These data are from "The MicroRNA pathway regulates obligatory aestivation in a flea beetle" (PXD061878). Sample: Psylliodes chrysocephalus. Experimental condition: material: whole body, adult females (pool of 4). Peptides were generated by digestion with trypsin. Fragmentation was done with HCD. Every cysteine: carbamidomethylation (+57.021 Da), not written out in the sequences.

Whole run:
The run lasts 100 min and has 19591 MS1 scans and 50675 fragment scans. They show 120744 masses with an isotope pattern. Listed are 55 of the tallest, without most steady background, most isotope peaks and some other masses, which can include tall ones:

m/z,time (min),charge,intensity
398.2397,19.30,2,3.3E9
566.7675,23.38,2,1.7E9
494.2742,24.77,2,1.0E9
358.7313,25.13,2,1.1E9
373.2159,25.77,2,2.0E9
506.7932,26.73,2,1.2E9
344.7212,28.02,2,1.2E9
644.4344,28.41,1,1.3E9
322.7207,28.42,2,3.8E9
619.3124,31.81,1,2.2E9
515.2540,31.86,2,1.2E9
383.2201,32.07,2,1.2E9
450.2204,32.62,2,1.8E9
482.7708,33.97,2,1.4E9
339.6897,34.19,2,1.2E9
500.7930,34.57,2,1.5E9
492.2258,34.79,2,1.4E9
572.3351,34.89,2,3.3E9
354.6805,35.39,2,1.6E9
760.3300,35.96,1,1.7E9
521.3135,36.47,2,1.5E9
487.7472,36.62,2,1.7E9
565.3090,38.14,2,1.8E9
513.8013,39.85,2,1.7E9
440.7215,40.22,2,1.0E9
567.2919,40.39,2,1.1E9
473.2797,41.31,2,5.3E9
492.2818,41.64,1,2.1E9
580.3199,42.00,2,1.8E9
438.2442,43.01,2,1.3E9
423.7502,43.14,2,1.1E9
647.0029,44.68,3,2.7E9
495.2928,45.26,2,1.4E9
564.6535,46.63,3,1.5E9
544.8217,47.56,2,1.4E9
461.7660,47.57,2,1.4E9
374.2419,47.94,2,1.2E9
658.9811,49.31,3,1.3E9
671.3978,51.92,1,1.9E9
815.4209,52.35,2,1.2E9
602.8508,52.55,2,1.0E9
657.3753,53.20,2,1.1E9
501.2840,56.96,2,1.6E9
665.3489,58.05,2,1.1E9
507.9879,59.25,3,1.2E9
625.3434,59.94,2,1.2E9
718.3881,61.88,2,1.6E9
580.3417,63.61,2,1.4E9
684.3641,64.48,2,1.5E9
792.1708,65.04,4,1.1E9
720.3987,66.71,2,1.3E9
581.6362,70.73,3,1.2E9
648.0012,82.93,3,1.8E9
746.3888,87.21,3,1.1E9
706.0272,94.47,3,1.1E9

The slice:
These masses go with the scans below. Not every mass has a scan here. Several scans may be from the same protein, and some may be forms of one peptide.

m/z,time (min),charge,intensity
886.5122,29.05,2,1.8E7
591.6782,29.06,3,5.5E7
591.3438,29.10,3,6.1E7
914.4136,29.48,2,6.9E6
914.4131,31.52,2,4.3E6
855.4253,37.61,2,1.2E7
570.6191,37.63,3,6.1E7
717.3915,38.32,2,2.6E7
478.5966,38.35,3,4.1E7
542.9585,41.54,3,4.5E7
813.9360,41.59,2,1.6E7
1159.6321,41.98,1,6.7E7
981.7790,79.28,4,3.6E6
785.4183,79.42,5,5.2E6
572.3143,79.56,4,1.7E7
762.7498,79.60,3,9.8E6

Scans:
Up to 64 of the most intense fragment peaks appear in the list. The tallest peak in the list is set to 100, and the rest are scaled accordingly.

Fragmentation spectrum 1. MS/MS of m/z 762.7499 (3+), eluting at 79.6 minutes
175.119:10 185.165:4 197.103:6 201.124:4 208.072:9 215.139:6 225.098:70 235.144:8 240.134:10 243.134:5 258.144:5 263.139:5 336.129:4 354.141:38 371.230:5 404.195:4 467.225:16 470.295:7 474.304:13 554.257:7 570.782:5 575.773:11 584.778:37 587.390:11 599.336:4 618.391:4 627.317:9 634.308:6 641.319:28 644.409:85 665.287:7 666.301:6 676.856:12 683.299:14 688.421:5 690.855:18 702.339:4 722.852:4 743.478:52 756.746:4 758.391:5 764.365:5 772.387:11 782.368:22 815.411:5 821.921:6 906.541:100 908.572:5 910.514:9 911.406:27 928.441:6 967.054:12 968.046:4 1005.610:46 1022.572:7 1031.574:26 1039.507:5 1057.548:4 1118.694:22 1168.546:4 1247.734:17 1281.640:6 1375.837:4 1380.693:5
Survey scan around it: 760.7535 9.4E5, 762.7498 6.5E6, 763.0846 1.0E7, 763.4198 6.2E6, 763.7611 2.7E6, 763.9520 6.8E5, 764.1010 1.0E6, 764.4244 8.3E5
Best hit: SHELSEVEKELVYVGLSLVR
ID confidence: 99%
Labelled peaks: y(1) (175.119); a(2) (197.103); internal-LS (201.124); internal-EL-CO (215.139); b(2) (225.098); internal-VY-CO (235.144); internal-EK-H2O (240.134); internal-EL (243.134); internal-EK (258.144); internal-VY (263.139); b(3)-H2O (336.129); b(3) (354.141); internal-KEL (371.230); b(4) (467.225); internal-KELV (470.295); y(4) (474.304); b(5) (554.257); b(10)-H2O(2+) (575.773); b(10)(2+) (584.778); y(5) (587.390); b(11)(2+) (641.319); y(6) (644.409); b(6)-H2O (665.287); b(6) (683.299); y(12)(2+) (688.421); b(12)(2+) (690.855); y(7) (743.478); precursor-H2O(3+) (756.746); b(13)(2+) (772.387); b(7) (782.368); b(14)(2+) (821.921); y(8) (906.541); y(16)(2+) (910.514); b(8) (911.406); y(17)(2+) (967.054); y(9) (1005.610); y(18)-H2O(2+) (1022.572); y(18)(2+) (1031.574); b(9) (1039.507); y(10) (1118.694); b(10) (1168.546); y(11) (1247.734); b(11) (1281.640); y(12) (1375.837); b(12) (1380.693)

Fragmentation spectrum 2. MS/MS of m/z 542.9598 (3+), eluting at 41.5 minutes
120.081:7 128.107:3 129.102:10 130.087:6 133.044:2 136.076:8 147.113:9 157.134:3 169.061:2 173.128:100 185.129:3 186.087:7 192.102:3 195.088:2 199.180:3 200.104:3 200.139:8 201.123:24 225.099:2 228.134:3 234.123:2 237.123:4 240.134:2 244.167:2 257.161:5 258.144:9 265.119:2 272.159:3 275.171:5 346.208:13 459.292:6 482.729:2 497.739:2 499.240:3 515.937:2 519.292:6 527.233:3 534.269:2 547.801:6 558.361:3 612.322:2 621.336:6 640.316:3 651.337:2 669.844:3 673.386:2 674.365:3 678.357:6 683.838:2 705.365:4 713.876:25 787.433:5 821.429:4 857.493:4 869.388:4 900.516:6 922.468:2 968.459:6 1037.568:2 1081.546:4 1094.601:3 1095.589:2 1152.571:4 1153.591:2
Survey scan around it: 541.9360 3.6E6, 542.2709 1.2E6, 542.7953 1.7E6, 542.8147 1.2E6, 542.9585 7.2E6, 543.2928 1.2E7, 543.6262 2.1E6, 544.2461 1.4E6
Best hit: SLANFGHLNDVIAQK
ID confidence: 99%
Labelled peaks: F immonium (120.081); y(1)-H2O (129.102); y(1)-NH3 (130.087); y(1) (147.113); internal-LA-CO (157.134); a(2) (173.128); internal-LA (185.129); internal-AN (186.087); internal-GH (195.088); internal-AQ (200.104); internal-LN-CO (200.139); b(2) (201.123); internal-LN (228.134); a(3) (244.167); y(2)-H2O (257.161); y(2)-NH3 (258.144); b(3) (272.159); y(2) (275.171); y(3) (346.208); y(4) (459.292); y(9)(2+) (519.292); y(10)(2+) (547.801); y(5) (558.361); y(11)(2+) (621.336); y(12)-NH3(2+) (669.844); y(6) (673.386); y(12)(2+) (678.357); y(13)-NH3(2+) (705.365); y(13)(2+) (713.876); y(7) (787.433); y(8) (900.516); y(9) (1037.568); y(10) (1094.601)

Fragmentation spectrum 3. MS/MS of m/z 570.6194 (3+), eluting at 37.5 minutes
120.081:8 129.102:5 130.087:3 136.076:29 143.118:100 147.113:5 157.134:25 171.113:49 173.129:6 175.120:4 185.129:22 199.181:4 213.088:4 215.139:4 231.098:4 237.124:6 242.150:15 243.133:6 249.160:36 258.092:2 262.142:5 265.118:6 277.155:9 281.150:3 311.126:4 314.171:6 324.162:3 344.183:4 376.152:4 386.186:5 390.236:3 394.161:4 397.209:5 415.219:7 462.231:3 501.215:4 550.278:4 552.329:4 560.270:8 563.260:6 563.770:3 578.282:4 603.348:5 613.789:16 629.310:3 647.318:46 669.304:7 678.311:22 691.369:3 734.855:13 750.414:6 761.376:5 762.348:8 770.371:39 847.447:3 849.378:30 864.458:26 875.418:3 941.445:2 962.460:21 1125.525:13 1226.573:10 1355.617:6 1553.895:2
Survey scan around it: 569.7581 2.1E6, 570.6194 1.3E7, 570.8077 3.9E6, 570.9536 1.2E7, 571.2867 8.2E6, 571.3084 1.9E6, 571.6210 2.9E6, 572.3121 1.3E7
Best hit: AVALETYLSDPCKDK
ID confidence: 99%
Labelled peaks: y(1)-H2O (129.102); y(1)-NH3 (130.087); Y immonium (136.076); a(2) (143.118); y(1) (147.113); internal-AL-CO (157.134); b(2) (171.113); internal-AL (185.129); internal-DP (213.088); internal-LE-CO (215.139); internal-ET (231.098); internal-TY-CO (237.124); b(3) (242.150); internal-LE (243.133); internal-YL-CO (249.160); internal-PC (258.092); y(2) (262.142); internal-TY (265.118); internal-YL (277.155); internal-ALE (314.171); y(5)(2+) (324.162); internal-LET (344.183); internal-ETY-H2O (376.152); internal-PCK (386.186); y(3) (390.236); internal-ETY (394.161); internal-ALET (415.219); internal-DPCK (501.215); y(9)(2+) (563.260); y(10)(2+) (613.789); y(5)-H2O (629.310); y(5) (647.318); y(11)-H2O(2+) (669.304); y(11)(2+) (678.311); y(12)(2+) (734.855); y(6) (762.348); y(13)(2+) (770.371); y(7) (849.378); y(8) (962.460); y(9) (1125.525); y(10) (1226.573); y(11) (1355.617)

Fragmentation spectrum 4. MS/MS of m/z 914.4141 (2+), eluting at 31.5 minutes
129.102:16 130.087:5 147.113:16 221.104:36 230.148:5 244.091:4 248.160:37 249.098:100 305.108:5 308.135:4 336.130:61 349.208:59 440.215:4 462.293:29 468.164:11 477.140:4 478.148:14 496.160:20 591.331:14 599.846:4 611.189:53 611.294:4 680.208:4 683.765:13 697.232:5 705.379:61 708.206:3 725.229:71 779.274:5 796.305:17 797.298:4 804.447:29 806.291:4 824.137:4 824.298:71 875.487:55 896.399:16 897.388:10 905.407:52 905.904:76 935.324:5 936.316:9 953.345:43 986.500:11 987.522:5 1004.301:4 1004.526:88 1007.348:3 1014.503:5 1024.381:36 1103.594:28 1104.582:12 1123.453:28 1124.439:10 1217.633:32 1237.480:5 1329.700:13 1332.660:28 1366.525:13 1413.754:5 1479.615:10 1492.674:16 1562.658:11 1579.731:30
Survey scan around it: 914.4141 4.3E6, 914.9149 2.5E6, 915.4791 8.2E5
Best hit: (pyro)-QHSCDNVEAVNEITTK
ID confidence: 99%
Labelled peaks: y(1)-H2O (129.102); y(1)-NH3 (130.087); y(1) (147.113); a(2) (221.104); y(2)-H2O (230.148); internal-NE (244.091); y(2) (248.160); b(2) (249.098); a(3) (308.135); b(3) (336.130); y(3) (349.208); y(4) (462.293); b(8)-H2O(2+) (468.164); internal-SCDN (477.140); b(4)-H2O (478.148); b(4) (496.160); y(5) (591.331); b(5) (611.189); b(12)(2+) (683.765); a(6) (697.232); y(6) (705.379); b(6)-NH3 (708.206); b(6) (725.229); a(7) (796.305); y(7) (804.447); b(7)-H2O (806.291); b(7) (824.298); y(8) (875.487); precursor-H2O(2+) (905.407); precursor-NH3(2+) (905.904); b(8)-H2O (935.324); b(8)-NH3 (936.316); b(8) (953.345); y(9)-H2O (986.500); y(9) (1004.526); b(9)-NH3 (1007.348); b(9) (1024.381); y(10) (1103.594); b(10) (1123.453); y(11) (1217.633); b(11) (1237.480); y(12) (1332.660); b(12) (1366.525); b(13) (1479.615); y(13) (1492.674); b(14)-H2O (1562.658); y(14) (1579.731)

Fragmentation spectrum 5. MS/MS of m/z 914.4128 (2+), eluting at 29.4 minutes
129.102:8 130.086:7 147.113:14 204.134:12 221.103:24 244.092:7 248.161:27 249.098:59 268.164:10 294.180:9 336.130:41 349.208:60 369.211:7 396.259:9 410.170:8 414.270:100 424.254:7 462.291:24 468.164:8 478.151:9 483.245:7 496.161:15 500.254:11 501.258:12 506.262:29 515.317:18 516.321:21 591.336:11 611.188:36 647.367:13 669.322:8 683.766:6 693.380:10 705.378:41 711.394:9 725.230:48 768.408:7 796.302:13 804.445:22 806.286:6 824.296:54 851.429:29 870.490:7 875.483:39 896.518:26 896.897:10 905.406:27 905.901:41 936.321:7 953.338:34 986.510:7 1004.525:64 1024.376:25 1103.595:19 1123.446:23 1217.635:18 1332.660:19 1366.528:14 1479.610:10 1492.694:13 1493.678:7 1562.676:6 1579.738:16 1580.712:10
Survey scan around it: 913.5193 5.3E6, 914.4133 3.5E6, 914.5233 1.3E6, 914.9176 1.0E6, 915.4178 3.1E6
The same precursor as scan 4, but 2 min earlier. The peaks in common include scan 4's y(7), y(8), y(9), y(10), y(11), y(12), y(13) and y(14).
Best hit: (pyro)-QHSCDNVEAVNEITTK
ID confidence: 99%
Labelled peaks: y(1)-H2O (129.102); y(1)-NH3 (130.086); y(1) (147.113); a(2) (221.103); internal-NE (244.092); y(2) (248.161); b(2) (249.098); b(3) (336.130); y(3) (349.208); y(4) (462.291); b(8)-H2O(2+) (468.164); b(4)-H2O (478.151); b(4) (496.161); y(5) (591.336); b(5) (611.188); b(12)(2+) (683.766); y(6) (705.378); b(6) (725.230); a(7) (796.302); y(7) (804.445); b(7)-H2O (806.286); b(7) (824.296); y(8) (875.483); precursor-H2O(2+) (905.406); precursor-NH3(2+) (905.901); b(8)-NH3 (936.321); b(8) (953.338); y(9)-H2O (986.510); y(9) (1004.525); b(9) (1024.376); y(10) (1103.595); b(10) (1123.446); y(11) (1217.635); y(12) (1332.660); b(12) (1366.528); b(13) (1479.610); y(13) (1492.694); y(14) (1579.738)

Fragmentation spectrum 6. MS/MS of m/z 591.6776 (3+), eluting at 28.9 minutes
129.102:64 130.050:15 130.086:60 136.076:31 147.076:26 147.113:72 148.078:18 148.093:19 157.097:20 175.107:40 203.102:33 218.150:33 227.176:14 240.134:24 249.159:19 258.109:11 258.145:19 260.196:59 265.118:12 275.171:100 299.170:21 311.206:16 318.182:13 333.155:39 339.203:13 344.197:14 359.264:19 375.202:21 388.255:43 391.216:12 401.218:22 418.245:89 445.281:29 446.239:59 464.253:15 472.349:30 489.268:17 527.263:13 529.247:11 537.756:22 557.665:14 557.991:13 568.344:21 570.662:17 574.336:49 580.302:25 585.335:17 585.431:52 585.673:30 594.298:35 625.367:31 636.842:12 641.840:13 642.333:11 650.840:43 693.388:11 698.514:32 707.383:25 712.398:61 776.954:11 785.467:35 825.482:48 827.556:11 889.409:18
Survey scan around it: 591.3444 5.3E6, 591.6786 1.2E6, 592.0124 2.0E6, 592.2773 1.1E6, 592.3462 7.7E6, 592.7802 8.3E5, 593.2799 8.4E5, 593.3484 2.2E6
Best hit: TTNKKEENEIILVLK at M+1
ID confidence: 99%
Labelled peaks: y(1)-H2O (129.102); y(1)-NH3 (130.086); y(1) (147.113); a(2) (175.107); b(2) (203.102); y(2) (260.196); y(3) (359.264); y(4) (472.349); b(9)-NH3(2+) (529.247); b(9)(2+) (537.756); precursor-H2O(3+) (585.335); y(5) (585.431); precursor-NH3(3+) (585.673); b(10)(2+) (594.298); b(11)-H2O(2+) (641.840); b(11)-NH3(2+) (642.333); b(11)(2+) (650.840); y(6) (698.514); b(12)(2+) (707.383); y(13)-NH3(2+) (776.954); y(13)(2+) (785.467); y(7) (827.556)

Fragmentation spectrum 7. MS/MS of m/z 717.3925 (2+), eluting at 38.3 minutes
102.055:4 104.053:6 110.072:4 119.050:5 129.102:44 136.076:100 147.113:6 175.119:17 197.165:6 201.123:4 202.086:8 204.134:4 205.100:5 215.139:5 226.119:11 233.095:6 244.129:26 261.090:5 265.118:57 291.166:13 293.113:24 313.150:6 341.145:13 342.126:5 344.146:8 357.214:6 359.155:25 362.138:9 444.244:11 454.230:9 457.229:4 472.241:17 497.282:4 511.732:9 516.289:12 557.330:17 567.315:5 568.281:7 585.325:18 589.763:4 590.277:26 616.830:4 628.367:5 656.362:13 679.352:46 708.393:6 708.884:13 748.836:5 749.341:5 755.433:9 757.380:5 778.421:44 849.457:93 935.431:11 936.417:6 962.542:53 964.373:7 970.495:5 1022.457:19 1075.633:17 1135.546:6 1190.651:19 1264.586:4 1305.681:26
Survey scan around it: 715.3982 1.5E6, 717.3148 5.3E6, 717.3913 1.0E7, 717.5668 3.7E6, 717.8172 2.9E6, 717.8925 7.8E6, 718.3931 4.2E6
Best hit: KDDLLAVYNQVR
ID confidence: 99%
Labelled peaks: Y immonium (136.076); y(1) (175.119); b(2)-H2O (226.119); b(2) (244.129); b(3)-H2O (341.145); b(3)-NH3 (342.126); internal-DDL (344.146); b(3) (359.155); a(4) (444.244); b(4)-H2O (454.230); internal-DDLL (457.229); b(4) (472.241); y(4) (516.289); a(5) (557.330); b(5)-H2O (567.315); b(5) (585.325); a(6) (628.367); b(6) (656.362); y(5) (679.352); precursor-NH3(2+) (708.884); b(7) (755.433); y(6) (778.421); y(7) (849.457); y(8) (962.542); y(9) (1075.633); y(10) (1190.651); y(11) (1305.681)

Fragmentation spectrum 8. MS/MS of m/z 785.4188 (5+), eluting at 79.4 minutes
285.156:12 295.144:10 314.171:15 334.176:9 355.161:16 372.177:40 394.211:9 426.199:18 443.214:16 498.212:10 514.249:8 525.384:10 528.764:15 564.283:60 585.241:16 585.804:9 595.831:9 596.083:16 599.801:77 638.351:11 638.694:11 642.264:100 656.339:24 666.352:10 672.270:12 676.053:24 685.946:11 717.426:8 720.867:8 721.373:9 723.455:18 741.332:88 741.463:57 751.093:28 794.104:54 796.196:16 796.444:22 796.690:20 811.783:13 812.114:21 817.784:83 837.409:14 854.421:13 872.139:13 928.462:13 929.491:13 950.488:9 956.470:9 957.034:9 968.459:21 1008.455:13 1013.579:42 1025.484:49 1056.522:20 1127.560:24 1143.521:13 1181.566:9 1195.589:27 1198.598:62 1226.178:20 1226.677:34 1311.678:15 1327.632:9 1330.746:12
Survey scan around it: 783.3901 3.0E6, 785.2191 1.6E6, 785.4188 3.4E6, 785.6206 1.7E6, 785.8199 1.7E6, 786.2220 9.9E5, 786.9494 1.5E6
Best hit: HSTVGAIKTAIQLLNLHDLPQEAYLGIGNLVGSYCR at M+1
ID confidence: 90%
Labelled peaks: internal-IGN (285.156); internal-YLG (334.176); internal-PQE (355.161); internal-PQEA (426.199); y(3) (498.212); y(4) (585.241); b(12)-NH3(2+) (595.831); b(18)(3+) (638.351); y(5) (642.264); b(7) (666.352); b(19)(3+) (676.053); b(14)(2+) (717.426); y(6) (741.332); b(21)(3+) (751.093); b(22)(3+) (794.104); b(23)(3+) (817.784); y(7) (854.421); b(24)(3+) (872.139); b(18)(2+) (957.034); y(8) (968.459); y(9)-NH3 (1008.455); b(19)(2+) (1013.579); y(9) (1025.484); y(11) (1195.589); b(23)(2+) (1226.178); b(23)(2+) isotope (1226.677)

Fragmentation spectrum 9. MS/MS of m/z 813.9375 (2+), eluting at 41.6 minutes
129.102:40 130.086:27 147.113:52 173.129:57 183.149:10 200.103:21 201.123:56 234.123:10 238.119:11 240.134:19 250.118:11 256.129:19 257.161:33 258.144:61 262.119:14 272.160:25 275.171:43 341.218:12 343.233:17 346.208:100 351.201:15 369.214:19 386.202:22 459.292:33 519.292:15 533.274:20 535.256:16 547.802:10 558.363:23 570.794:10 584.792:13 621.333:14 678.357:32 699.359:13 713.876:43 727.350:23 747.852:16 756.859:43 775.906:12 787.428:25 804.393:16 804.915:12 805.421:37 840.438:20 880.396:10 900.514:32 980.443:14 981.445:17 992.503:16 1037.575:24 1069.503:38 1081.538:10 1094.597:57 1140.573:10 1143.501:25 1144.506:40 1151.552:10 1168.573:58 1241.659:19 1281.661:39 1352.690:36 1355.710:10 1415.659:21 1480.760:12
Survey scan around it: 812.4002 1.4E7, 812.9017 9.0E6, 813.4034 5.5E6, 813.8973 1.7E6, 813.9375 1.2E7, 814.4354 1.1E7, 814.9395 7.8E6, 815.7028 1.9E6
The same neutral mass as scan 2, in a different charge state and at about the same time. The peaks in common include that scan's y(8), y(9), y(9)(2+), y(10), y(10)(2+), y(11)(2+), y(12)(2+) and y(13)(2+).
Best hit: SLANFGHLNDVIAQK
ID confidence: 99%
Labelled peaks: y(1)-H2O (129.102); y(1)-NH3 (130.086); y(1) (147.113); a(2) (173.129); internal-AQ (200.103); b(2) (201.123); internal-NF-CO (234.123); y(2)-H2O (257.161); y(2)-NH3 (258.144); internal-NF (262.119); b(3) (272.160); y(2) (275.171); y(3) (346.208); b(4) (386.202); y(4) (459.292); y(9)(2+) (519.292); b(5) (533.274); b(10)(2+) (535.256); y(10)(2+) (547.802); y(5) (558.363); b(11)(2+) (584.792); y(11)(2+) (621.333); y(12)(2+) (678.357); a(7) (699.359); y(13)(2+) (713.876); b(7) (727.350); y(7) (787.428); precursor-NH3(2+) (805.421); b(8) (840.438); y(8) (900.514); y(9) (1037.575); b(10) (1069.503); y(10) (1094.597); a(11) (1140.573); b(11)-NH3 (1151.552); b(11) (1168.573); y(11) (1241.659); b(12) (1281.661); b(13) (1352.690); y(12) (1355.710); b(14) (1480.760)

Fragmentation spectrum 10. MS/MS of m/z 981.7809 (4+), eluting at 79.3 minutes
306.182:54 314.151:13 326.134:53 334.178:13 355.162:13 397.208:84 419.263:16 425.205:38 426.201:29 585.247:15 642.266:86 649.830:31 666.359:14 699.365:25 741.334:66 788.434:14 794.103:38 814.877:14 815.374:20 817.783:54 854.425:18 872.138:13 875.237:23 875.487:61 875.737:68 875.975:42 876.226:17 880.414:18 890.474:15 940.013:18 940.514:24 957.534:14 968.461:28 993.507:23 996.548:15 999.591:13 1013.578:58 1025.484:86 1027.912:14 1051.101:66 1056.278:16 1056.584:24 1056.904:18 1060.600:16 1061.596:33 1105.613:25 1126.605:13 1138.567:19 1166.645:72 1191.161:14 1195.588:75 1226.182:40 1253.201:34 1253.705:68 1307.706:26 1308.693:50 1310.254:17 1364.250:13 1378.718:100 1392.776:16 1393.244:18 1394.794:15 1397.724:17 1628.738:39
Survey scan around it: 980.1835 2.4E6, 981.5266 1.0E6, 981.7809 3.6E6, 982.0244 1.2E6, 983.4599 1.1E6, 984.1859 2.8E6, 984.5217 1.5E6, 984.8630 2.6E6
Best hit: HSTVGAIKTAIQLLNLHDLPQEAYLGIGNLVGSYCR at M+2
ID confidence: 90%
Labelled peaks: internal-YLG (334.178); internal-PQE (355.162); internal-PQEA (426.201); y(4) (585.247); y(5) (642.266); b(7) (666.359); y(6) (741.334); b(22)(3+) (794.103); b(23)(3+) (817.783); y(7) (854.425); b(24)(3+) (872.138); y(8) (968.461); b(19)(2+) (1013.578); y(9) (1025.484); y(10) (1138.567); y(11) (1195.588); b(23)(2+) (1226.182); b(24)(2+) (1307.706); y(12) (1308.693); b(25)(2+) (1364.250); b(26)(2+) (1392.776)

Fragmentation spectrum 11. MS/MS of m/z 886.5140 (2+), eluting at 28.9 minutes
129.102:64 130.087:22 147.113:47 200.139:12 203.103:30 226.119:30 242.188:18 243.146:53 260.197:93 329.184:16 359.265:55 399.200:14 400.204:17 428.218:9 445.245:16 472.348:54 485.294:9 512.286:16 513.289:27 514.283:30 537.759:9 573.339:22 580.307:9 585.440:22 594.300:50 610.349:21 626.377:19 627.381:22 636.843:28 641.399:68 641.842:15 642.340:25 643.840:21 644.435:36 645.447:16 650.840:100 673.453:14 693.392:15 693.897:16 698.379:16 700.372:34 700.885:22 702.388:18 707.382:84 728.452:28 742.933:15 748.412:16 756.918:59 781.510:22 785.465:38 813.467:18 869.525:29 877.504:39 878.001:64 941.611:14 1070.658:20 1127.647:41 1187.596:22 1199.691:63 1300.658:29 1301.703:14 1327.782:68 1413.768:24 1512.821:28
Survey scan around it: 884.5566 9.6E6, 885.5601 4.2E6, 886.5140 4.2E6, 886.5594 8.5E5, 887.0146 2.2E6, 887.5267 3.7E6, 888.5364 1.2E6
Best hit: TTNKKEENEIILVLK
ID confidence: 99%
Labelled peaks: y(1)-H2O (129.102); y(1)-NH3 (130.087); y(1) (147.113); b(2) (203.103); y(2)-H2O (242.188); internal-NK (243.146); y(2) (260.197); y(3) (359.265); b(4)-NH3 (428.218); b(4) (445.245); y(4) (472.348); b(9)(2+) (537.759); b(5) (573.339); y(5) (585.440); b(10)(2+) (594.300); b(11)-H2O(2+) (641.842); b(11)-NH3(2+) (642.340); b(11)(2+) (650.840); b(12)-H2O(2+) (698.379); b(6) (702.388); b(12)(2+) (707.382); y(12)(2+) (728.452); b(13)-NH3(2+) (748.412); b(13)(2+) (756.918); y(13)(2+) (785.465); b(14)(2+) (813.467); precursor-H2O(2+) (877.504); precursor-NH3(2+) (878.001); y(8) (941.611); y(9) (1070.658); b(10) (1187.596); y(10) (1199.691); b(11) (1300.658); y(11) (1327.782); b(12) (1413.768); b(13) (1512.821)

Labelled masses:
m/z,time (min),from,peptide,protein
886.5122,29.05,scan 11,TTNKKEENEIILVLK,Apolipophorin (A0A9P0CET2)
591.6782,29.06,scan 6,TTNKKEENEIILVLK at M+1,Apolipophorin (A0A9P0CET2)
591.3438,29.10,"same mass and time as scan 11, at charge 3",TTNKKEENEIILVLK,Apolipophorin (A0A9P0CET2)
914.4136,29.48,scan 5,(pyro)-QHSCDNVEAVNEITTK,Apolipophorin (A0A9P0CET2)
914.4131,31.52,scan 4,(pyro)-QHSCDNVEAVNEITTK,Apolipophorin (A0A9P0CET2)
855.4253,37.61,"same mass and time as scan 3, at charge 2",AVALETYLSDPCKDK,Apolipophorin (A0A9P0CET2)
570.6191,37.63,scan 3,AVALETYLSDPCKDK,Apolipophorin (A0A9P0CET2)
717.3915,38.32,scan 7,KDDLLAVYNQVR,Apolipophorin (A0A9P0CET2)
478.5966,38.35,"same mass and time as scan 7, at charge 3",KDDLLAVYNQVR,Apolipophorin (A0A9P0CET2)
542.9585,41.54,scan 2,SLANFGHLNDVIAQK,Apolipophorin (A0A9P0CET2)
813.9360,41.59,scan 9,SLANFGHLNDVIAQK,Apolipophorin (A0A9P0CET2)
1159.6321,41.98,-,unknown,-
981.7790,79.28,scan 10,HSTVGAIKTAIQLLNLHDLPQEAYLGIGNLVGSYCR at M+2,Apolipophorin (A0A9P0CET2)
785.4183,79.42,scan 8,HSTVGAIKTAIQLLNLHDLPQEAYLGIGNLVGSYCR at M+1,Apolipophorin (A0A9P0CET2)
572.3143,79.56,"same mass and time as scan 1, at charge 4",SHELSEVEKELVYVGLSLVR,Apolipophorin (A0A9P0CET2)
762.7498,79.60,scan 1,SHELSEVEKELVYVGLSLVR,Apolipophorin (A0A9P0CET2)

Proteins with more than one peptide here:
- Scans 1, 2, 3, 4, 5, 6, 7, 8, 9, 10 and 11: 7 peptides of Apolipophorin (PSYICH_LOCUS3168, A0A9P0CET2). These scans cover residues 330-341, 378-449, 459-488 and 504-518 of its 3356 residues.